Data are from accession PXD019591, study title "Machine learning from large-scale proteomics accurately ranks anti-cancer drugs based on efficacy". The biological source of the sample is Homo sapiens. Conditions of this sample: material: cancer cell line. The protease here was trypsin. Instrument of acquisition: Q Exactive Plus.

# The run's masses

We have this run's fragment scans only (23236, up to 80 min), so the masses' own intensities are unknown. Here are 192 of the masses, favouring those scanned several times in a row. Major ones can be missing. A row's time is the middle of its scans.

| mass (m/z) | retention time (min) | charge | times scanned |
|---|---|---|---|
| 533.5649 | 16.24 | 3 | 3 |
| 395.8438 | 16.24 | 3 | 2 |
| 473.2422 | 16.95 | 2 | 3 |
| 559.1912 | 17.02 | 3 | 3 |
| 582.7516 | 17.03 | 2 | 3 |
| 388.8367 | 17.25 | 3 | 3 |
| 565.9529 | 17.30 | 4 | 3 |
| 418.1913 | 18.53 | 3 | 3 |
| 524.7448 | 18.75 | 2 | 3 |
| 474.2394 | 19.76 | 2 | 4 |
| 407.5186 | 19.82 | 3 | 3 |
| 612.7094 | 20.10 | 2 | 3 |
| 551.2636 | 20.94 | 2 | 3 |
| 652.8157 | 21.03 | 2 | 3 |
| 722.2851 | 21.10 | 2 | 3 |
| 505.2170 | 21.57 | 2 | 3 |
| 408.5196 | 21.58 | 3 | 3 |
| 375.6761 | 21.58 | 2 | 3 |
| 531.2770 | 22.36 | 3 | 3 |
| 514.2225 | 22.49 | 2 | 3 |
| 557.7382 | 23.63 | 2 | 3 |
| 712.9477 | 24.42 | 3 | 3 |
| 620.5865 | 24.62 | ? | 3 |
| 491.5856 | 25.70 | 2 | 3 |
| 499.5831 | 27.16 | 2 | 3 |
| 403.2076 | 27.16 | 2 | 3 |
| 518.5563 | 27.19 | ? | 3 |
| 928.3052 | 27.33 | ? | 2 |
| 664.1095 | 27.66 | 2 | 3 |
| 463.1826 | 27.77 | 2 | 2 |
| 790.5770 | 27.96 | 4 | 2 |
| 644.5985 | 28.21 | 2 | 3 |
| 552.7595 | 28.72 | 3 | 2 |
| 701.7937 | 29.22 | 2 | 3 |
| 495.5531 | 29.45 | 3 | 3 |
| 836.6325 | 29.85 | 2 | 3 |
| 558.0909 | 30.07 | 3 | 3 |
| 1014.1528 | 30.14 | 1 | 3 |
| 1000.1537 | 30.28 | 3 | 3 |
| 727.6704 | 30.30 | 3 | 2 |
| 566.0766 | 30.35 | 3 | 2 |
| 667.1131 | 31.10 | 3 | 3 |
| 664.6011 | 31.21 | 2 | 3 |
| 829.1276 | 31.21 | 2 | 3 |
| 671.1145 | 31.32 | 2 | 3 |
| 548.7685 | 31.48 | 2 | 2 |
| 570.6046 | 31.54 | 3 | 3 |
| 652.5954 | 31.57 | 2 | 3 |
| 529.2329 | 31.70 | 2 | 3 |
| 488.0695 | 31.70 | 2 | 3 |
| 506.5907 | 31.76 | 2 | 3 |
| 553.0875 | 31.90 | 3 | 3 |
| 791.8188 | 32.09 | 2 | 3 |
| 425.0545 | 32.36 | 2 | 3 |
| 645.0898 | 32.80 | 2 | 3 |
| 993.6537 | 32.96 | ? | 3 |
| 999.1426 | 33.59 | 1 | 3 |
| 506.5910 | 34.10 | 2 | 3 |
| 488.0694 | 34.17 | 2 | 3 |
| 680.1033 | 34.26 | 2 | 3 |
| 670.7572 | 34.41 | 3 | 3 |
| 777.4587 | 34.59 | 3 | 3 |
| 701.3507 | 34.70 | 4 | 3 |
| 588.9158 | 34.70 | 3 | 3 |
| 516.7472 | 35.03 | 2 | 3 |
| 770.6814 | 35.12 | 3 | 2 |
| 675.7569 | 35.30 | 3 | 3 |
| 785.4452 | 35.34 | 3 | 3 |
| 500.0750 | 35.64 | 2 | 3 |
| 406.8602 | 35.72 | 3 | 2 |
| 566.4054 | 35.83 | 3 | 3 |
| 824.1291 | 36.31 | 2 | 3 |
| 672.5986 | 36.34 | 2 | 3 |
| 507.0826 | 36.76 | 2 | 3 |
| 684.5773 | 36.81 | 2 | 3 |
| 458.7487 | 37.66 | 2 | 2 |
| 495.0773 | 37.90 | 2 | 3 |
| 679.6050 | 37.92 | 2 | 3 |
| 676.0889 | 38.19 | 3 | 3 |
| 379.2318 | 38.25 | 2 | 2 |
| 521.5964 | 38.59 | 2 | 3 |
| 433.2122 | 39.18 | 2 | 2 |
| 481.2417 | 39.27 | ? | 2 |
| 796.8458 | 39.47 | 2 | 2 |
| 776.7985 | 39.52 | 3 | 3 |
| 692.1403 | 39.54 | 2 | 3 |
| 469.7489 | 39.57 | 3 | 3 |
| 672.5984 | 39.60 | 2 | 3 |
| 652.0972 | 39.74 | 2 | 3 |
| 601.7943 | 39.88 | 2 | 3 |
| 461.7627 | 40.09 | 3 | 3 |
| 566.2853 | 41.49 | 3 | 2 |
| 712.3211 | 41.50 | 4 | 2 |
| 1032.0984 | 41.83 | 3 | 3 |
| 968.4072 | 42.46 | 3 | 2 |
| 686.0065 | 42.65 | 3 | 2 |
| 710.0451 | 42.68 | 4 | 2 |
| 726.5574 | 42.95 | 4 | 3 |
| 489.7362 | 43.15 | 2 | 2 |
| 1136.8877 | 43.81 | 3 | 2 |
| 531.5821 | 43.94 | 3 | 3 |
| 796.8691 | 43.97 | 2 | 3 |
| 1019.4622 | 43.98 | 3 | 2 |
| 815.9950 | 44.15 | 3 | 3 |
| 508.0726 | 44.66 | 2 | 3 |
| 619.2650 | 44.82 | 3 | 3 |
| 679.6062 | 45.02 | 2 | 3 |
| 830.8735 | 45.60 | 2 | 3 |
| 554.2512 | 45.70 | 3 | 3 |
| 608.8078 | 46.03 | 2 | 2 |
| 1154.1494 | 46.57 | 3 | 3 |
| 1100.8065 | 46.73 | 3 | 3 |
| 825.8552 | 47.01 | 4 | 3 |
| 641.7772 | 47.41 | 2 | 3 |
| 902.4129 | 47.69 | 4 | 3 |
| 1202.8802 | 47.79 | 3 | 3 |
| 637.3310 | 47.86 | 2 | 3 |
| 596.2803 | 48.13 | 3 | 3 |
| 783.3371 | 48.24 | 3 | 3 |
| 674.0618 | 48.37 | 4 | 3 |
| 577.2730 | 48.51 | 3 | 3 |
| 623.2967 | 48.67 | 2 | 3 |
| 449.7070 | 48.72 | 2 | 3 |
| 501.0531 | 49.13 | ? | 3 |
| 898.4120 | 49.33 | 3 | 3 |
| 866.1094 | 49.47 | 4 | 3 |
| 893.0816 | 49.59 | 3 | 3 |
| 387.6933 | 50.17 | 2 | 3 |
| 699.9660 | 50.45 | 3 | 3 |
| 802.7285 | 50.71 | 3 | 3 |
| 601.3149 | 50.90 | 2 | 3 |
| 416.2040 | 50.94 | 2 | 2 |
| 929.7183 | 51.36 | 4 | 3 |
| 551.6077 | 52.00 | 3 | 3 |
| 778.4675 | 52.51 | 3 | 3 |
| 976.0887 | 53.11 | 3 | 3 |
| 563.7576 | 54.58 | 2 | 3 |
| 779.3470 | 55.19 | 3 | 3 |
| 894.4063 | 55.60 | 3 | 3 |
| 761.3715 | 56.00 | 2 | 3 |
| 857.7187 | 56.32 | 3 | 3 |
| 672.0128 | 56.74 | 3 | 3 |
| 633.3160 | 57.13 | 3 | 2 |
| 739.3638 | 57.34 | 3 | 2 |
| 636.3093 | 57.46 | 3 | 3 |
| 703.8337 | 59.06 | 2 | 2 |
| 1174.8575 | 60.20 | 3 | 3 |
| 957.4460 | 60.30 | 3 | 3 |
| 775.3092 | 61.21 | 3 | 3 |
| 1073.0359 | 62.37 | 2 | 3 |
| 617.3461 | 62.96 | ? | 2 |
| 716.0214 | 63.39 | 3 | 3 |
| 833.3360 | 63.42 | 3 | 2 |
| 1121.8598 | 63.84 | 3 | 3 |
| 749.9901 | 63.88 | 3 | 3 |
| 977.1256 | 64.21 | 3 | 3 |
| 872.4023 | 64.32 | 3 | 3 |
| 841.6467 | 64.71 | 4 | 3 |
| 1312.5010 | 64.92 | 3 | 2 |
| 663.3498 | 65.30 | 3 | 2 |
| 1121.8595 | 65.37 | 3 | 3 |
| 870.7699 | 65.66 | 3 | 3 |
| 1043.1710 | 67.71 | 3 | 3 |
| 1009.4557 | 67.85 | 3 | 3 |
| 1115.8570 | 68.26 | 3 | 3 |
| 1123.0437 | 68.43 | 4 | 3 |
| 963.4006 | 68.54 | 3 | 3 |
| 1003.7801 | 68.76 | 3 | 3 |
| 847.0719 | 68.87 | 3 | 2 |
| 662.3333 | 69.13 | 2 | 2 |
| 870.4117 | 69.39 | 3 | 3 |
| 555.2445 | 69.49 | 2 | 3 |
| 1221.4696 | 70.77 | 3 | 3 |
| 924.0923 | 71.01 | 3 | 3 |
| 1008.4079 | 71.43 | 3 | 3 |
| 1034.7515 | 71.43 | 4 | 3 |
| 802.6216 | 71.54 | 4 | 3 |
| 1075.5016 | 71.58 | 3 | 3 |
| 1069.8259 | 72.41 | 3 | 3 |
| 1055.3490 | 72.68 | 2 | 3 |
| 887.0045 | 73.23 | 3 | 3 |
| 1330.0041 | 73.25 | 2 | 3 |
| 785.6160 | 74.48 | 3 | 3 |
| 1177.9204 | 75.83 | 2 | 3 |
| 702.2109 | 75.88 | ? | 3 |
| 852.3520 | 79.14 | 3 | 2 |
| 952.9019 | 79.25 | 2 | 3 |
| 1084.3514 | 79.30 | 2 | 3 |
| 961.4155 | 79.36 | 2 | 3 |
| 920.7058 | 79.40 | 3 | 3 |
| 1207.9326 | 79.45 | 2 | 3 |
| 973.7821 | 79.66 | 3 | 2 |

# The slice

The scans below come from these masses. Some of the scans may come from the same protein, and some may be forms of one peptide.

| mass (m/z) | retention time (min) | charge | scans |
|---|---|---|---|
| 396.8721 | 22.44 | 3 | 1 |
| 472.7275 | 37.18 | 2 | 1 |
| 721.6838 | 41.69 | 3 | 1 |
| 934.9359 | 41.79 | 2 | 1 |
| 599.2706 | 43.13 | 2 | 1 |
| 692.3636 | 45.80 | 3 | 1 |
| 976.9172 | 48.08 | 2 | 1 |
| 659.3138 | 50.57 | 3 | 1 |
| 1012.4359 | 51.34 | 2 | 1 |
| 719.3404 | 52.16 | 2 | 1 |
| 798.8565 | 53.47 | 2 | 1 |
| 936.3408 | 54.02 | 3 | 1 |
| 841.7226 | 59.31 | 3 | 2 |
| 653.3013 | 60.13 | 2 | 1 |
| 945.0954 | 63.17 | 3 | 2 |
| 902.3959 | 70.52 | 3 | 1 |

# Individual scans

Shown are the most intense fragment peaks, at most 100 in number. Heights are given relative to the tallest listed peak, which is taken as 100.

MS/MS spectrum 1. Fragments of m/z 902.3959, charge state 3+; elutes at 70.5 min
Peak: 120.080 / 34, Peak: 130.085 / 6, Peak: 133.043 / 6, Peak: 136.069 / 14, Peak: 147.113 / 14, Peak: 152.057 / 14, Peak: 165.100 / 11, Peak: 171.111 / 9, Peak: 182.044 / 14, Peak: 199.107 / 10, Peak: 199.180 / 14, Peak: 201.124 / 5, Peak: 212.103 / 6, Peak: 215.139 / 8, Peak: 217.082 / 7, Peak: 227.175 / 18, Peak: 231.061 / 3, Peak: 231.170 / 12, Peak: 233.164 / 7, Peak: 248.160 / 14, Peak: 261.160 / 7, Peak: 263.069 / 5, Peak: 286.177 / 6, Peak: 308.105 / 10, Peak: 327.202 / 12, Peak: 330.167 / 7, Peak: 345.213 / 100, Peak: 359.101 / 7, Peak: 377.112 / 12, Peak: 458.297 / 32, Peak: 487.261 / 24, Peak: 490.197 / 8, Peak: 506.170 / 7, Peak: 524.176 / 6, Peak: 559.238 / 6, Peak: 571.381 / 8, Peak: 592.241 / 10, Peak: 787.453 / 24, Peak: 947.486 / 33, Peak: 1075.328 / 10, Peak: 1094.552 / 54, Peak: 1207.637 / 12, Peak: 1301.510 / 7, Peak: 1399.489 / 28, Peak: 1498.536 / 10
Marked peaks:
y1	147.11
y2	248.16
y3	345.21
y4	458.30
y5	571.38
y7	787.45
y8	947.49
y9	1094.55
y10	1207.64
b2	227.18
b12	1399.49
b13	1498.54
y1-NH3	130.09
y3-H2O	327.20
b12-H3PO4	1301.51
a2	199.18
int(PT-CO)	171.11
int(PT)	199.11
int(VT)	201.12
int(TD)	217.08
int(DD)	231.06
int(IF-CO)	233.16
int(IF)	261.16
int(FC[Carbamidomethyl])	308.11
int(SEI)	330.17
int(C[Carbamidomethyl]SE-H2O)	359.10
int(C[Carbamidomethyl]SE)	377.11
int(C[Carbamidomethyl]SEI)	490.20
F immonium	120.08
C(cam) immonium	133.04
Proposed sequence: IIVTDS[Phospho]DDDDDDVIFC[Carbamidomethyl]SEILPTK - 0.60 or IIVT[Phospho]DSDDDDDDVIFC[Carbamidomethyl]SEILPTK - 0.40

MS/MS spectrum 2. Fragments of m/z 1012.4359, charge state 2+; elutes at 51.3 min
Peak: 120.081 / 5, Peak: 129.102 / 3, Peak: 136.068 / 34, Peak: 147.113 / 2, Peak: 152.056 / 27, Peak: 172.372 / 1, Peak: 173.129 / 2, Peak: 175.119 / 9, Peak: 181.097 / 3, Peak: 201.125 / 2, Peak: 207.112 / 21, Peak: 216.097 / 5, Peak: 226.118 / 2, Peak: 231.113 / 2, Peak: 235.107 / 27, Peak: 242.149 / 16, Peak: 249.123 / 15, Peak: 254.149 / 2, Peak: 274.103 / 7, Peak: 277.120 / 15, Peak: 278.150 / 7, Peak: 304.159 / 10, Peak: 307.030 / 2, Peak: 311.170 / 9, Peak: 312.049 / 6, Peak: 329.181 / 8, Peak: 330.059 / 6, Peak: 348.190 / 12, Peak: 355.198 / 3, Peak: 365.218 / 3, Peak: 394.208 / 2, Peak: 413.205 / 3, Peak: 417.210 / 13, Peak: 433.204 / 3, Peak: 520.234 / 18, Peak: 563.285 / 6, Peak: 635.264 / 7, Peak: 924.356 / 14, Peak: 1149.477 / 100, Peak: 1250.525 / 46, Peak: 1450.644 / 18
Marked peaks:
y1	175.12
y2	304.16
y3	433.20
y4	520.23
y5	635.26
b2	235.11
b3	348.19
b5	563.29
y8-H3PO4	924.36
y10-H3PO4	1149.48
y11-H3PO4	1250.53
y13-H3PO4	1450.64
a2	207.11
int(SI-CO)	173.13
int(SI)	201.13
int(QS)	216.10
int(PQ)	226.12
int(LQ)	242.15
int(LQS-H2O)	311.17
int(LQS)	329.18
Proposed sequence: AYLQSITPQGYS[Phospho]DSEER - 0.99

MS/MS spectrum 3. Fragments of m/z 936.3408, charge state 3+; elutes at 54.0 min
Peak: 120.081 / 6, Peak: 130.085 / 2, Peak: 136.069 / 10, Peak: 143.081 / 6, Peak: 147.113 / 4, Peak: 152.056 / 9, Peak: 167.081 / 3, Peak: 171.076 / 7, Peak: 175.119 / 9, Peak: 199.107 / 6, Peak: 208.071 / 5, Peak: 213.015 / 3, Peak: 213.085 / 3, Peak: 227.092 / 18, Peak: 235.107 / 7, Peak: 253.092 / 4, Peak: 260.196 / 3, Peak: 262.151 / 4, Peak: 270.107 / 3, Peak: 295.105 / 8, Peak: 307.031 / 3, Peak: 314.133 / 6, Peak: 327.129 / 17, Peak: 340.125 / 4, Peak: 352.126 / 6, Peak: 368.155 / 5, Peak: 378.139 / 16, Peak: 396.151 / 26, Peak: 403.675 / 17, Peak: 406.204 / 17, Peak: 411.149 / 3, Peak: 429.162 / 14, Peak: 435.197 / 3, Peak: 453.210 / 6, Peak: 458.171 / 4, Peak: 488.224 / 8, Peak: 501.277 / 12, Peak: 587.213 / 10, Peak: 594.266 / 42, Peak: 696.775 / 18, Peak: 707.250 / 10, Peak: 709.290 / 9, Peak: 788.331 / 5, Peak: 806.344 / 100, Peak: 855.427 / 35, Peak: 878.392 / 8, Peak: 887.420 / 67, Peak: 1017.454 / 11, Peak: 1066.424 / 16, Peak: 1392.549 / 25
Marked peaks:
y1	175.12
y2	262.15
y4	406.20
y6	594.27
y7	709.29
y8	806.34
y8^2	403.68
y10	1066.42
y13	1392.55
y13^2	696.78
y8-H2O	788.33
b2-H2O	208.07
b3-H3PO4	295.11
b4-H3PO4	396.15
int(TP)	199.11
int(PD)	213.09
int(PDG)	270.11
int(PES)	314.13
int(PND)	327.13
int(PESD)	429.16
int(PNDM)	458.17
int(PNDME)	587.21
int(PESDYD)	707.25
Proposed sequence: [Gln->pyro-Glu]-QNS[Phospho]TPESDYDNTPNDMEPDGMGSSR - 0.35 or [Gln->pyro-Glu]-QNST[Phospho]PESDYDNTPNDMEPDGMGSSR - 0.25 or [Gln->pyro-Glu]-QNSTPESDY[Phospho]DNTPNDMEPDGMGSSR - 0.15 or [Gln->pyro-Glu]-QNSTPESDYDNT[Phospho]PNDMEPDGMGSSR - 0.10

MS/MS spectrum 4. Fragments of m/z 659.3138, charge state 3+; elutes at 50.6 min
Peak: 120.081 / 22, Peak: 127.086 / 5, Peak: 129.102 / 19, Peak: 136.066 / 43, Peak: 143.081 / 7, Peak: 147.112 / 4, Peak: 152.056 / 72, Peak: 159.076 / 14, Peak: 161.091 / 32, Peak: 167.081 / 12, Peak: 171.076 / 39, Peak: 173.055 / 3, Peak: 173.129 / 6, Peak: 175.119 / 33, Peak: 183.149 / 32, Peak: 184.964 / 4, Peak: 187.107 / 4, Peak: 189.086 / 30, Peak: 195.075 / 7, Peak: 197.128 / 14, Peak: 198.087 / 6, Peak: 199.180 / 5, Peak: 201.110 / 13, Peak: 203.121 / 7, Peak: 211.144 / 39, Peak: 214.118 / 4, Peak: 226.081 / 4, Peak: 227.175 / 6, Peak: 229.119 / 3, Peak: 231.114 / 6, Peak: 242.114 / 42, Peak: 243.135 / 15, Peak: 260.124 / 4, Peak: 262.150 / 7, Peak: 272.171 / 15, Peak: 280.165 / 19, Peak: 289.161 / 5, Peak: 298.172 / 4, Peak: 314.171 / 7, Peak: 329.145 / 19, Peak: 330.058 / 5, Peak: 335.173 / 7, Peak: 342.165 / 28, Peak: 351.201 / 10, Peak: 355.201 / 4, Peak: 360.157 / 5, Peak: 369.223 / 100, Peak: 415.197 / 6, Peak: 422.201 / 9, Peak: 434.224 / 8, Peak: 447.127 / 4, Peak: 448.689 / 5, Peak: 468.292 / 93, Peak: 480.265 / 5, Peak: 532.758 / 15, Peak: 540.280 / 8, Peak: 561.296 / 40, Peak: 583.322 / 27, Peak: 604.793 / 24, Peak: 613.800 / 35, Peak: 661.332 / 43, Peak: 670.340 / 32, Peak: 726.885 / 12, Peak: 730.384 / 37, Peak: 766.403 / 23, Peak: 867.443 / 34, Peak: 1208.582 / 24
Marked peaks:
y1	175.12
y2	272.17
y3	369.22
y4	468.29
y5	583.32
y6	730.38
y7	867.44
y7^2	434.22
b2	189.09
b3	260.12
y9-H2O^2	532.76
y11-H3PO4	1208.58
y11-H3PO4^2	604.79
y12-H3PO4^2	661.33
y14-H3PO4^2	766.40
b2-H2O	171.08
b3-H2O	242.11
b4-H2O	329.15
a2	161.09
int(SA)	159.08
int(PL-CO)	183.15
int(VP)	197.13
int(LL-CO)	199.18
int(PL)	211.14
int(LL)	227.18
F immonium	120.08
Proposed sequence: TSASPLLS[Phospho]GSQHFDVPPR - 0.60 or TSASPLLSGS[Phospho]QHFDVPPR - 0.30

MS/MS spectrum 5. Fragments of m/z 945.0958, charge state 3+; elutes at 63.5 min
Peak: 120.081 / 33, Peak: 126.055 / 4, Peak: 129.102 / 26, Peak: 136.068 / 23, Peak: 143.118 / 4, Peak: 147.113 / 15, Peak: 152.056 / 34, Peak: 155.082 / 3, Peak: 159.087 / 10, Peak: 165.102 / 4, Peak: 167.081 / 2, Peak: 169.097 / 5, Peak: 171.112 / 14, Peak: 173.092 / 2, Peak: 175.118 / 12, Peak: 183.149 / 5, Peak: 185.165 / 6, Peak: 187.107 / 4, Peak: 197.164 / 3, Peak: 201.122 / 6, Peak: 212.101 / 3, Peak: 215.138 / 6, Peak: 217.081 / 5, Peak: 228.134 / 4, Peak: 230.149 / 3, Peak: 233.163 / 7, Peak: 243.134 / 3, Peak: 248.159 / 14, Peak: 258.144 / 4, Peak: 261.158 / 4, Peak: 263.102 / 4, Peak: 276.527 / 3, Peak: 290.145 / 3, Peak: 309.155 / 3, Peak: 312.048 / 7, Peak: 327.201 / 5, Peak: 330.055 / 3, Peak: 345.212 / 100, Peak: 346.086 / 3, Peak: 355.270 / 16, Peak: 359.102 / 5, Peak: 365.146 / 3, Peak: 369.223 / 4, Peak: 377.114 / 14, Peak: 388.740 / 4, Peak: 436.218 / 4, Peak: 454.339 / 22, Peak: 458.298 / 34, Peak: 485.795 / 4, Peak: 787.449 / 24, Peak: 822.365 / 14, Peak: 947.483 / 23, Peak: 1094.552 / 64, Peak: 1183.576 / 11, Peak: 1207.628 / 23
Marked peaks:
y1	147.11
y2	248.16
y3	345.21
y4	458.30
y7	787.45
y8	947.48
y9	1094.55
y10	1207.63
b3	355.27
b4	454.34
y1-H2O	129.10
y2-H2O	230.15
y3-H2O	327.20
int(VT)	201.12
int(EI-CO)	215.14
int(TD)	217.08
int(IF-CO)	233.16
int(EI)	243.13
int(IF)	261.16
int(DDD)	346.09
int(C[Carbamidomethyl]SE-H2O)	359.10
int(C[Carbamidomethyl]SE)	377.11
F immonium	120.08
Proposed sequence: KIIVTDS[Phospho]DDDDDDVIFC[Carbamidomethyl]SEILPTK - 0.55 or KIIVT[Phospho]DSDDDDDDVIFC[Carbamidomethyl]SEILPTK - 0.35

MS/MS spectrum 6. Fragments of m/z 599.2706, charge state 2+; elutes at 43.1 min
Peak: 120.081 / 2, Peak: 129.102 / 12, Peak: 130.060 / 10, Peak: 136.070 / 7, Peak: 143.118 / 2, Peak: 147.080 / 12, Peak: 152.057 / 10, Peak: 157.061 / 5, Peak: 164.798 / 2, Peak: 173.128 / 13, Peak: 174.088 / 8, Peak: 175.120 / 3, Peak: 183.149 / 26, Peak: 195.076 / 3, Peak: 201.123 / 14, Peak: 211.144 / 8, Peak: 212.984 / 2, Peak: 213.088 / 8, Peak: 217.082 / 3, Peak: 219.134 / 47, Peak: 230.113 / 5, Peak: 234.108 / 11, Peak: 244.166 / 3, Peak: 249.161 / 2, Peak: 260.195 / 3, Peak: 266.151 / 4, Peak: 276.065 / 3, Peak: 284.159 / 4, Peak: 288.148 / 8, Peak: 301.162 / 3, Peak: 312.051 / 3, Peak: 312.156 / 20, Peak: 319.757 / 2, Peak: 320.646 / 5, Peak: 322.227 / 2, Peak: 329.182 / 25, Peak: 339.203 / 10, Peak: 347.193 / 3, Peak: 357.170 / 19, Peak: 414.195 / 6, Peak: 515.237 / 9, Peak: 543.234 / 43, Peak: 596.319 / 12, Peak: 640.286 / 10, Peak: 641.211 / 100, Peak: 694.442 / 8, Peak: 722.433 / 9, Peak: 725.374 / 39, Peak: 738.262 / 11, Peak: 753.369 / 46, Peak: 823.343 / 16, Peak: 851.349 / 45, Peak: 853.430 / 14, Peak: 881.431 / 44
Marked peaks:
y2	219.13
y3	347.19
b2	288.15
b5	641.21
b6	738.26
b7	851.35
y2-H2O	201.12
y3-H2O	329.18
y7-H2O	725.37
b3-H3PO4	357.17
b4-H3PO4	414.20
b5-H3PO4	543.23
b6-H3PO4	640.29
b6-H3PO4^2	320.65
b7-H3PO4	753.37
b8-H3PO4	881.43
int(PI-CO)	183.15
int(PI)	211.14
int(QT)	230.11
int(PIQ)	339.20
Proposed sequence: RMS[Phospho]GEPIQTV - 0.99

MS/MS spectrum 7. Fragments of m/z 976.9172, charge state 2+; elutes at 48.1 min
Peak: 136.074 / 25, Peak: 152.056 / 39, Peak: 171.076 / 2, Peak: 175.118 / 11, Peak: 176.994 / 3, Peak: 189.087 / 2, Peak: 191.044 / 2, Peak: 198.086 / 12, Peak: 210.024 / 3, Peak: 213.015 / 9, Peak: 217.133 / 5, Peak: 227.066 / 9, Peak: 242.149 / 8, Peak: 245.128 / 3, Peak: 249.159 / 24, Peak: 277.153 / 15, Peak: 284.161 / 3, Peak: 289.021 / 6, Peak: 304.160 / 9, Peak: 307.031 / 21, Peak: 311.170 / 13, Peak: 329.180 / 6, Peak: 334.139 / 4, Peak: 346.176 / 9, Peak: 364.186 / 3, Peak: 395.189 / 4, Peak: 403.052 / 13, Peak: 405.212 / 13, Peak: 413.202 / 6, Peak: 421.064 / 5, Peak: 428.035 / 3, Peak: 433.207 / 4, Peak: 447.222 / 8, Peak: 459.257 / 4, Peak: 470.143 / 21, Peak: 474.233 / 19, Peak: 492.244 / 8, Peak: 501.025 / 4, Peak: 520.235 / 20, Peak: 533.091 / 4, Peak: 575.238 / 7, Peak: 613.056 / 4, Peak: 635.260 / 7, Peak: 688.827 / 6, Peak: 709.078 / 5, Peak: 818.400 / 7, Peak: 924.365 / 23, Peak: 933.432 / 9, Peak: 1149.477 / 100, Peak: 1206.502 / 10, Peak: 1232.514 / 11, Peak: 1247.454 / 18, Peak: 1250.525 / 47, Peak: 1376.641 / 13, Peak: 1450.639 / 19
Relative to scan 2, the neutral mass is about 71.04 Da lighter. Recurring here: that scan's y1, y2, y3, y4 and y5. Moved by the same mass: that scan's b3 to 277.15 (b2 here), b5 to 492.24 (b4 here).
Marked peaks:
y1	175.12
y2	304.16
y3	433.21
y4	520.24
y5	635.26
y10	1247.45
b2	277.15
b3	405.21
b4	492.24
y8-H3PO4	924.37
y10-H3PO4	1149.48
y10-H3PO4^2	575.24
y11-H3PO4	1250.53
y13-H3PO4	1450.64
b4-H2O	474.23
a2	249.16
int(LQ)	242.15
int(LQS-H2O)	311.17
int(LQS)	329.18
Y immonium	136.07
Proposed sequence: YLQSITPQGYS[Phospho]DSEER - 0.99

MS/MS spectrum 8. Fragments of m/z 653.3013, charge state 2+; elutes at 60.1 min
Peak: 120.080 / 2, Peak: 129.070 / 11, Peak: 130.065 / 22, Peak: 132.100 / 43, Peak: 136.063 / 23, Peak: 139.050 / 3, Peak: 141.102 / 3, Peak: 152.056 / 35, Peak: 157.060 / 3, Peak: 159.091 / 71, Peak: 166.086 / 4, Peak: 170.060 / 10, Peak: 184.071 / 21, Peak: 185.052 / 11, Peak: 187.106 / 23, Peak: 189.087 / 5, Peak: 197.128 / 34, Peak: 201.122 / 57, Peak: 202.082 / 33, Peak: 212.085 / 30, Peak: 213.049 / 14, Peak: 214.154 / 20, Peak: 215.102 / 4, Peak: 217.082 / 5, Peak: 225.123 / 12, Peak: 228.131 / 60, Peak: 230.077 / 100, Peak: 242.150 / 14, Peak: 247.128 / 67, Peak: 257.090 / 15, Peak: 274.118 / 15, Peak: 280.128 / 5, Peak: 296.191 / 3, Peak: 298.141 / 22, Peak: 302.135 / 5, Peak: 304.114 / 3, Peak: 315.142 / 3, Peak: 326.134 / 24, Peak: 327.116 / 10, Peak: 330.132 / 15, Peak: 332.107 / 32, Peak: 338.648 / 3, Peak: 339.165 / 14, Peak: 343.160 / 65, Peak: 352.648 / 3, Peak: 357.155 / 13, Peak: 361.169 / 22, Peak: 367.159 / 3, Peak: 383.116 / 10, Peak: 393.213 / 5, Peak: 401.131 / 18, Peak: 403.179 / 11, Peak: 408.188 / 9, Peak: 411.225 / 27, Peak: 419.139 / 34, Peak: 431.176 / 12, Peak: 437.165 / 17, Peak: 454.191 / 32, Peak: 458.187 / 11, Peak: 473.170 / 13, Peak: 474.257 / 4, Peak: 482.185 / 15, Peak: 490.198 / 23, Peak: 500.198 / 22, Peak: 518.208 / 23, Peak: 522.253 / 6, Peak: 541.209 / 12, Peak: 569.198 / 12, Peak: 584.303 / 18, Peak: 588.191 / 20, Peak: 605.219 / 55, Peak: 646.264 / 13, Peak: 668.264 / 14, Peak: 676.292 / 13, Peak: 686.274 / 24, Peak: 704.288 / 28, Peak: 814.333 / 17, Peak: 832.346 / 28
Marked peaks:
y1	132.10
y2	247.13
y3	361.17
y4	474.26
b2	274.12
b4	490.20
b5	605.22
b6	704.29
b7	832.35
y3-H2O	343.16
y5-H2O	584.30
b3-H2O	357.16
b6-H2O	686.27
b7-H2O	814.33
a6	676.29
int(STD)	304.11
int(DDV)	330.13
int(TDD)	332.11
int(STDD)	419.14
int(TDDV)	431.18
int(DDVQ)	458.19
W immonium	159.09
Proposed sequence: WSTDDVQINDI - 0.99

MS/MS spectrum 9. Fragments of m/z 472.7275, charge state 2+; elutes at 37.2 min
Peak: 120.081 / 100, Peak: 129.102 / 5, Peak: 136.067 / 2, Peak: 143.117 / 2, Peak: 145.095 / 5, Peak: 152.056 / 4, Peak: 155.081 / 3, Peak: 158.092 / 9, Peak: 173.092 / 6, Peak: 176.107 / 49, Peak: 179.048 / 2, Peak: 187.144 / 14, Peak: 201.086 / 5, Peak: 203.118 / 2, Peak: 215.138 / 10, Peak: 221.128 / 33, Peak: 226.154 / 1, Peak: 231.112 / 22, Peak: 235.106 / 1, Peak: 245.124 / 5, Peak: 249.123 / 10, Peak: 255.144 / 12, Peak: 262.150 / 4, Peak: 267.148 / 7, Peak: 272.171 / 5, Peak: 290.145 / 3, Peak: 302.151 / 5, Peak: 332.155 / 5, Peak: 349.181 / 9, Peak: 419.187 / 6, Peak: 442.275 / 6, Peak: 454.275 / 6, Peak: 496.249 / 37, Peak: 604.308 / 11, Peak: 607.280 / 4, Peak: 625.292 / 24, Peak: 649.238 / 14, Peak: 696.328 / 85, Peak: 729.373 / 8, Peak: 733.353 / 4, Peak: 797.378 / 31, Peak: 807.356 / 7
Marked peaks:
y2	262.15
y3	349.18
y4	496.25
y5	625.29
y6	696.33
y7	797.38
b2	249.12
y1-NH3	158.09
y2-NH3	245.12
y3-NH3	332.16
y5-H2O	607.28
b2-H2O	231.11
b3-H2O	302.15
a2	221.13
int(TA-CO)	145.10
int(TA-H2O)	155.08
int(TA)	173.09
int(AE)	201.09
int(FS)	235.11
F immonium	120.08
Proposed sequence: FTAEFSSR - 0.99

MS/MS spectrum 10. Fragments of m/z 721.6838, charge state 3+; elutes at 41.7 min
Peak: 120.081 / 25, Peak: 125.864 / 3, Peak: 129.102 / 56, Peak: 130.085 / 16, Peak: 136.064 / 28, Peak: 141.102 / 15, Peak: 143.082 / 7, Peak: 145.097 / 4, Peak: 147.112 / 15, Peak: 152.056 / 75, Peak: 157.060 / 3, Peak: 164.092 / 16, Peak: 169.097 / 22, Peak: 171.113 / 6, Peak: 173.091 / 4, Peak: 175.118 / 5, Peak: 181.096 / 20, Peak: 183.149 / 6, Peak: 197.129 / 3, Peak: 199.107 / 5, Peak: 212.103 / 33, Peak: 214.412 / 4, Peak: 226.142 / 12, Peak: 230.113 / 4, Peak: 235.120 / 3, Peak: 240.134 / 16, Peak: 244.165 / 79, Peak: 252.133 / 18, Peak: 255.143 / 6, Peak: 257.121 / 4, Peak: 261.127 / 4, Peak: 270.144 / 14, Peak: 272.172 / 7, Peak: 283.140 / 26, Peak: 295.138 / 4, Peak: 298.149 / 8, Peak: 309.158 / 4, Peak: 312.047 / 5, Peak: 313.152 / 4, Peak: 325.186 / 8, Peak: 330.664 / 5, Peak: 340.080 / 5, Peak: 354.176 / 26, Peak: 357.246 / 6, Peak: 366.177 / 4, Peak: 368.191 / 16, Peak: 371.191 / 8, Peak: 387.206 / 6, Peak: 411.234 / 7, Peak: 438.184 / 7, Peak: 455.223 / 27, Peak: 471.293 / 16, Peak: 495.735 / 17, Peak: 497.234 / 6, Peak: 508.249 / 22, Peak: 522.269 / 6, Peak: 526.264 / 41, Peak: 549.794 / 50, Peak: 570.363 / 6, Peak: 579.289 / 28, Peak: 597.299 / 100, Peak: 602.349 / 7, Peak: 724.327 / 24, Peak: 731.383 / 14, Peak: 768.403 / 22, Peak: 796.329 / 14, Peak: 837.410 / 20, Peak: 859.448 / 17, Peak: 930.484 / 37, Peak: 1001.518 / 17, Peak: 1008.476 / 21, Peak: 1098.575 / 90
Marked peaks:
y1	147.11
y2	244.17
y3	357.25
y6	602.35
y7	731.38
y8	859.45
y9	930.48
y10	1001.52
y11	1098.58
y11^2	549.79
b2	143.08
y1-H2O	129.10
y1-NH3	130.09
b3-H3PO4	212.10
b4-H3PO4	283.14
b5-H3PO4	354.18
b6-H3PO4	455.22
b7-H3PO4	526.26
b8-H3PO4	597.30
int(AP-CO)	141.10
int(AT-CO)	145.10
int(AP)	169.10
int(PT-CO)	171.11
int(AT)	173.09
int(PT-H2O)	181.10
int(PT)	199.11
int(AAP)	240.13
int(APT-H2O)	252.13
int(APT)	270.14
int(PAAQ)	368.19
int(PTAT)	371.19
int(PAAQE)	497.23
Proposed sequence: AAS[Phospho]AATAAPTATPAAQESGTIPK - 0.45 or AASAAT[Phospho]AAPTATPAAQESGTIPK - 0.25 or AASAATAAPT[Phospho]ATPAAQESGTIPK - 0.15 or AASAATAAPTAT[Phospho]PAAQESGTIPK - 0.10

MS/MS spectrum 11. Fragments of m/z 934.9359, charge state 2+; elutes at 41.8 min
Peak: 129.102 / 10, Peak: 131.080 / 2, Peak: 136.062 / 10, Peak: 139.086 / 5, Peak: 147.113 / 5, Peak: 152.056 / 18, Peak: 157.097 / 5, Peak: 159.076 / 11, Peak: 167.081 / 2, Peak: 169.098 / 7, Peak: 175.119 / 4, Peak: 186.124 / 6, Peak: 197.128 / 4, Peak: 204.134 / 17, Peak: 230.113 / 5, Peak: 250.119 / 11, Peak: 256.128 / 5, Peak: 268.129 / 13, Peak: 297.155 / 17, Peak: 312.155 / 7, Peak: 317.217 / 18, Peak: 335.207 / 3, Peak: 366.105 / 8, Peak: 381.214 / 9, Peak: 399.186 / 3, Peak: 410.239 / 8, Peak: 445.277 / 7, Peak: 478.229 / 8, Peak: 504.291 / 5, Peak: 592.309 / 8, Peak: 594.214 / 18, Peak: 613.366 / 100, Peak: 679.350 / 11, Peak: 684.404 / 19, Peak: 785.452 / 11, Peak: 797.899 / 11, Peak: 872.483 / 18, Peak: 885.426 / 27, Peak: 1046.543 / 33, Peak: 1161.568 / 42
Marked peaks:
y1	147.11
y2	204.13
y3	317.22
y4	445.28
y6	613.37
y7	684.40
y8	785.45
y9	872.48
y11	1046.54
y12	1161.57
b2	159.08
b3	230.11
y1-H2O	129.10
y2-H2O	186.12
y14-H2O^2	679.35
a2	131.08
int(AP)	169.10
int(PAQ)	297.16
int(PS[Phospho]T)	366.11
int(PAQL)	410.24
int(PS[Phospho]TLD)	594.21
Proposed sequence: SAAPS[Phospho]TLDSSSTAPAQLGK - 0.55 or SAAPST[Phospho]LDSSSTAPAQLGK - 0.45

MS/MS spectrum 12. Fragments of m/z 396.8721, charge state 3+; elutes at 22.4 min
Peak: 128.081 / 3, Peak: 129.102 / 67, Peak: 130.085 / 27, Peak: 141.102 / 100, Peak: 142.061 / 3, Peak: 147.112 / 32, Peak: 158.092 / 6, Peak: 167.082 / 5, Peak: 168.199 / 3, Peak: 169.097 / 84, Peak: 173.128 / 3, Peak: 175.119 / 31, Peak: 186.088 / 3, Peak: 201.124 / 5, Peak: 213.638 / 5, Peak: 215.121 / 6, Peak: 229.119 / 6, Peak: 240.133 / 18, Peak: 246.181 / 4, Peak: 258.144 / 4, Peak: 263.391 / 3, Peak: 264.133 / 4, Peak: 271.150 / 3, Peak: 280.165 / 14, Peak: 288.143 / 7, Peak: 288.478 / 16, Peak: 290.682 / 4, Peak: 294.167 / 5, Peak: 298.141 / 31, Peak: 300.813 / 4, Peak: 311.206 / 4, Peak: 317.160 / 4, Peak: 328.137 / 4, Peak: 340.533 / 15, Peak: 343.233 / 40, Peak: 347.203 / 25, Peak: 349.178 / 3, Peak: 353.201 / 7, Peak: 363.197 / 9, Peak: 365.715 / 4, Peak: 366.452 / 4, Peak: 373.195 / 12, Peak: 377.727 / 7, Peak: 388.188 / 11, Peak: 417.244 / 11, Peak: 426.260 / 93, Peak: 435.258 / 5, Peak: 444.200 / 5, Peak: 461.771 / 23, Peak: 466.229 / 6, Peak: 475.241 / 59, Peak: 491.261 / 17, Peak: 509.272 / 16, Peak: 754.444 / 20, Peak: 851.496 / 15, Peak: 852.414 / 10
Marked peaks:
y1	147.11
y2	246.18
y3	343.23
y7	852.41
y8^2	475.24
y8^3	317.16
y10^3	373.20
b2	169.10
b3	240.13
y1-H2O	129.10
y1-NH3	130.09
y4-H3PO4^2	213.64
y7-H3PO4	754.44
y7-H3PO4^2	377.73
y8-H3PO4	851.50
y8-H2O^2	466.23
y9-H3PO4^2	461.77
a2	141.10
int(EK)	258.14
int(PAE)	298.14
Proposed sequence: APAPAEKT[Phospho]PVK - 0.99

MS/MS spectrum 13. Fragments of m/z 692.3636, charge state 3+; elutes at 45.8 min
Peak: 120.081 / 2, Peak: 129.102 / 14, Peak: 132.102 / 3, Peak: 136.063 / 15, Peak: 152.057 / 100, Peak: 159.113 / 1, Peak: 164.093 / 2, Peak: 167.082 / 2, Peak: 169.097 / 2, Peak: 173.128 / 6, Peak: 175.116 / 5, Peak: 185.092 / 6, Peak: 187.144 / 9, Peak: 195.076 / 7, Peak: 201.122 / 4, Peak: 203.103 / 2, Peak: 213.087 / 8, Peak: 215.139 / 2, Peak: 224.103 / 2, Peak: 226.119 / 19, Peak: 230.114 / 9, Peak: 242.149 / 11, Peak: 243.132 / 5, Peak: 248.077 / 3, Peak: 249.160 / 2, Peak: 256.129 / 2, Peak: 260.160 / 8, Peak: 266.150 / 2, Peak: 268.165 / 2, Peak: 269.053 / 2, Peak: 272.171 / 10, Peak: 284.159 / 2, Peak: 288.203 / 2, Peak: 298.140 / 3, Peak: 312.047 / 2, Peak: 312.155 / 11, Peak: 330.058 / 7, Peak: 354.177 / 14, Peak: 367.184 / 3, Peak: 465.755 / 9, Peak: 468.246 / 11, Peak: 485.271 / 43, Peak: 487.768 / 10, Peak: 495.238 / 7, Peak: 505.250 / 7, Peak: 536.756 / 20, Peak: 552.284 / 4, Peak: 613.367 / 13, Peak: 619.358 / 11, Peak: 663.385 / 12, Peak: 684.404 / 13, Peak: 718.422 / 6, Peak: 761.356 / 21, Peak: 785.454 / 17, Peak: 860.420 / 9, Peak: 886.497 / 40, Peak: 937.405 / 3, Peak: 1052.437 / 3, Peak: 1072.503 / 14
Marked peaks:
y1	132.10
y2	260.16
y4	485.27
y5	613.37
y6	684.40
y7	785.45
y8	886.50
b2	269.05
b7	761.36
b8	860.42
b9^2	495.24
y2-H2O	242.15
y2-NH3	243.13
y4-NH3	468.25
b7-H3PO4	663.39
b10-H2O	1072.50
b10-H2O^2	536.76
int(PA)	169.10
int(TV-CO)	173.13
int(TT-H2O)	185.09
int(TV)	201.12
int(TT)	203.10
int(PQ)	226.12
int(PAV)	268.17
int(PQQ)	354.18
Proposed sequence: TS[Phospho]PKPAVVETVTTAKPQQI - 0.85 or T[Phospho]SPKPAVVETVTTAKPQQI - 0.15

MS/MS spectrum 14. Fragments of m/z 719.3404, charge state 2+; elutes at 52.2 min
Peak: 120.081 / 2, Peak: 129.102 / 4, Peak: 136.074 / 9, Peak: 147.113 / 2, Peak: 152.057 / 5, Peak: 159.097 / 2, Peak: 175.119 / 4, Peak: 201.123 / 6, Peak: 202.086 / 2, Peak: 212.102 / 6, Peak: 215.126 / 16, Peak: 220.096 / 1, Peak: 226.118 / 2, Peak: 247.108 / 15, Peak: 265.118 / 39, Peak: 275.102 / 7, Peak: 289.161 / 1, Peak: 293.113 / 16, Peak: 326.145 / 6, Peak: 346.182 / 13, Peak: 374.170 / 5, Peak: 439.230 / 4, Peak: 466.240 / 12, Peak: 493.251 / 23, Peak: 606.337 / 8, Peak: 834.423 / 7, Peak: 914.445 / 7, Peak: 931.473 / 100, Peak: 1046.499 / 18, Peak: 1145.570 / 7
Marked peaks:
y1	175.12
y2	289.16
y3	346.18
y4	493.25
y5	606.34
y7	834.42
y8	931.47
y8^2	466.24
y9	1046.50
y10	1145.57
b2	293.11
y8-NH3	914.45
b2-H2O	275.10
b3-H2O	374.17
a2	265.12
int(PN)	212.10
int(PNN)	326.15
int(PNNI)	439.23
F immonium	120.08
Y immonium	136.07
Proposed sequence: EYVDPNNIFGNR - 0.99

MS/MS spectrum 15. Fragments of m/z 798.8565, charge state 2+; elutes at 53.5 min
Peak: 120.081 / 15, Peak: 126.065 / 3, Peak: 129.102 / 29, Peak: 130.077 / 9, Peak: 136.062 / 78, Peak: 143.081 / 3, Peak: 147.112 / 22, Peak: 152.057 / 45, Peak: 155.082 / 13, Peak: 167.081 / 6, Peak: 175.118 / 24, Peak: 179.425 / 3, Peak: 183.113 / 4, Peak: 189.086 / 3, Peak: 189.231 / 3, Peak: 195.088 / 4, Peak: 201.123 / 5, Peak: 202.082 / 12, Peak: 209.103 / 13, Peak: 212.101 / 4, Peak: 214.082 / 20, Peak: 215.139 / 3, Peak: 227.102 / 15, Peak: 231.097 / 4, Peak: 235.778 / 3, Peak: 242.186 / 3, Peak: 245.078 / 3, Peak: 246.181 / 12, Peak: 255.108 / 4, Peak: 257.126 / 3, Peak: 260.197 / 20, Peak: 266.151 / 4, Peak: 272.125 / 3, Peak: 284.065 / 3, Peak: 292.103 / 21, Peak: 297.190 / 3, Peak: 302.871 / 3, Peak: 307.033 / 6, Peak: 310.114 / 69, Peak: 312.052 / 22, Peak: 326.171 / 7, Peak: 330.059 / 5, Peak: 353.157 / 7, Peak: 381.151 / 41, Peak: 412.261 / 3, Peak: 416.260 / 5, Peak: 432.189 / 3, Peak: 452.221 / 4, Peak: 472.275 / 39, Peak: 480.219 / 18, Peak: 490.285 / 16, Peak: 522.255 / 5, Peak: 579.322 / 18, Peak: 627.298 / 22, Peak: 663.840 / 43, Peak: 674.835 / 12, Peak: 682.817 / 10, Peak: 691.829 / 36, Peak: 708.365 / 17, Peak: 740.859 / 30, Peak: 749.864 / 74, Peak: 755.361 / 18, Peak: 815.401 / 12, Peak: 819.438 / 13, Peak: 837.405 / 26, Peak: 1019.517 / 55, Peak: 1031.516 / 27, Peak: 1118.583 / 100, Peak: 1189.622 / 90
Marked peaks:
y1	175.12
y3	416.26
y4	579.32
y5	708.37
y6	837.41
b3	310.11
b4	381.15
b5	480.22
y8-H3PO4	1019.52
y9-H3PO4	1118.58
y10-H3PO4	1189.62
y11-H3PO4^2	663.84
b3-H2O	292.10
a4	353.16
a5	452.22
precursor-H3PO4^2	749.86
int(GH)	195.09
int(HA)	209.10
Proposed sequence: DGHAVS[Phospho]IEEYLQR - 0.99

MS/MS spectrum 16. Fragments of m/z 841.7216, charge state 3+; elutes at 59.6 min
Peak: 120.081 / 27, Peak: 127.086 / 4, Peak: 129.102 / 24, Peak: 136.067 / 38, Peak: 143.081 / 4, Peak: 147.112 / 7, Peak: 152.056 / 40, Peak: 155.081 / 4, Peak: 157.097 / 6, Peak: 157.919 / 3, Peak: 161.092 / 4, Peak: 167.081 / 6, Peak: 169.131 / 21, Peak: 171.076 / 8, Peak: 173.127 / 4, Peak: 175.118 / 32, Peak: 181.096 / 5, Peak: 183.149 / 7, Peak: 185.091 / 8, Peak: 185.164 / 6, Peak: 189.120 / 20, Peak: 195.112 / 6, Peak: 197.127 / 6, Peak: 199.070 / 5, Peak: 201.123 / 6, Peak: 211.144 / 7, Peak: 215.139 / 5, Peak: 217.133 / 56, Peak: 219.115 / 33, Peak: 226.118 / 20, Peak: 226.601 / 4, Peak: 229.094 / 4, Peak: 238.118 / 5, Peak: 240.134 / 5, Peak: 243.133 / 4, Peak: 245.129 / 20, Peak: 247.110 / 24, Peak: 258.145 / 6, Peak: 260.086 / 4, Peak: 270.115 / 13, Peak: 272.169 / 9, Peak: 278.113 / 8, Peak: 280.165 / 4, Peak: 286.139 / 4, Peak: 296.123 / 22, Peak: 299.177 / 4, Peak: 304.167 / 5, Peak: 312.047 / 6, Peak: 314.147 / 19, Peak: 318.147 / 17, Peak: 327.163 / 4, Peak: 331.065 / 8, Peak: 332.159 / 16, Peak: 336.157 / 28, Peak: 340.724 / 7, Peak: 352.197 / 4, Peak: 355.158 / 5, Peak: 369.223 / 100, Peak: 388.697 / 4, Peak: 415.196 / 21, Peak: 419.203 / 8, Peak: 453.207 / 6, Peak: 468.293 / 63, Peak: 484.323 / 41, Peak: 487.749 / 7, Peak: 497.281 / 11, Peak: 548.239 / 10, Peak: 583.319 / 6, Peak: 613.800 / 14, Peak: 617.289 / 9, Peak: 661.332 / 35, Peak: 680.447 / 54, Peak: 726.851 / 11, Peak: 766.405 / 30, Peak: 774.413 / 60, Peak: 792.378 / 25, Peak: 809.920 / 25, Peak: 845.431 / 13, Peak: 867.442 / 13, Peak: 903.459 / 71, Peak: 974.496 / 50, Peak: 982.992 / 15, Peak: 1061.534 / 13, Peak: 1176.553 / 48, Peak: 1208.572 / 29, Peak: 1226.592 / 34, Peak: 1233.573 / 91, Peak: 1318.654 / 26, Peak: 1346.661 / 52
Marked peaks:
y1	175.12
y2	272.17
y3	369.22
y4	468.29
y5	583.32
y7	867.44
b5	548.24
y3-NH3	352.20
y11-H3PO4	1208.57
y12-H3PO4^2	661.33
y14-H3PO4^2	766.41
y15-H3PO4^2	809.92
y16-H3PO4^2	845.43
y19-H3PO4^2	982.99
b2-H2O	199.07
b3-H2O	296.12
a3	286.14
int(SPF-H2O)	314.15
int(FST-H2O)	318.15
int(SPF)	332.16
int(FST)	336.16
F immonium	120.08
Proposed sequence: ESPFSTSASPLLS[Phospho]GSQHFDVPPR - 0.55 or ESPFSTSAS[Phospho]PLLSGSQHFDVPPR - 0.35 or ESPFSTSASPLLSGS[Phospho]QHFDVPPR - 0.10

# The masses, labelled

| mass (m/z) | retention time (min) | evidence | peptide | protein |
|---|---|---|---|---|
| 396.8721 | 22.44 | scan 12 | APAPAEKT[Phospho]PVK | H1-4 |
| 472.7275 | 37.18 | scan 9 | FTAEFSSR | FAF1 |
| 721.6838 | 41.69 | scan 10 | AAS[Phospho]AATAAPTATPAAQESGTIPK (site uncertain) | AGPS |
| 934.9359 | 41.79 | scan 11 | SAAPS[Phospho]TLDSSSTAPAQLGK (site uncertain) | SRPRB |
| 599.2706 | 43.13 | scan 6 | RMS[Phospho]GEPIQTV | RPRD2 |
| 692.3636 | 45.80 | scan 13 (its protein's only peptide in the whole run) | TS[Phospho]PKPAVVETVTTAKPQQI (site uncertain) | MARS1 (rests on one peptide) |
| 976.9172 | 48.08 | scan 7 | YLQSITPQGYS[Phospho]DSEER | ZEB2 |
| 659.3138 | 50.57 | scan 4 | TSASPLLS[Phospho]GSQHFDVPPR (site uncertain) | XPO1 |
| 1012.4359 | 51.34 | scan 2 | AYLQSITPQGYS[Phospho]DSEER | ZEB2 |
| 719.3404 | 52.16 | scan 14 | EYVDPNNIFGNR | AGPS |
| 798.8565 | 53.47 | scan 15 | DGHAVS[Phospho]IEEYLQR | ZEB2 |
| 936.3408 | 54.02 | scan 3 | [Gln->pyro-Glu]-QNS[Phospho]TPESDYDNTPNDMEPDGMGSSR (site uncertain) | GIT2 |
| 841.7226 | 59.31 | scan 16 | ESPFSTSASPLLS[Phospho]GSQHFDVPPR (site uncertain) | XPO1 |
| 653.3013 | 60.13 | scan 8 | WSTDDVQINDI | RPS5 |
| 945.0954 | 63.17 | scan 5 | KIIVTDS[Phospho]DDDDDDVIFC[Carbamidomethyl]SEILPTK (site uncertain) | ZBTB33 |
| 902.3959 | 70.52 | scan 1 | IIVTDS[Phospho]DDDDDDVIFC[Carbamidomethyl]SEILPTK (site uncertain) | ZBTB33 |

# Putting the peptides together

- Scans 1 and 5: 2 peptides of Transcriptional regulator Kaiso (ZBTB33, Q86T24). These scans cover residues 182-205 of its 672 residues.
- Scans 2, 7 and 15: 3 peptides of Zinc finger E-box-binding homeobox 2 (ZEB2, O60315). These scans cover residues 157-169 and 1111-1127 of its 1214 residues.
- Scans 4 and 16: 2 peptides of Exportin-1 (XPO1, O14980). These scans cover residues 383-405 of its 1071 residues.
- Scans 10 and 14: 2 peptides of Alkyldihydroxyacetonephosphate synthase, peroxisomal (AGPS, O00116). These scans cover residues 63-85 and 644-655 of its 658 residues.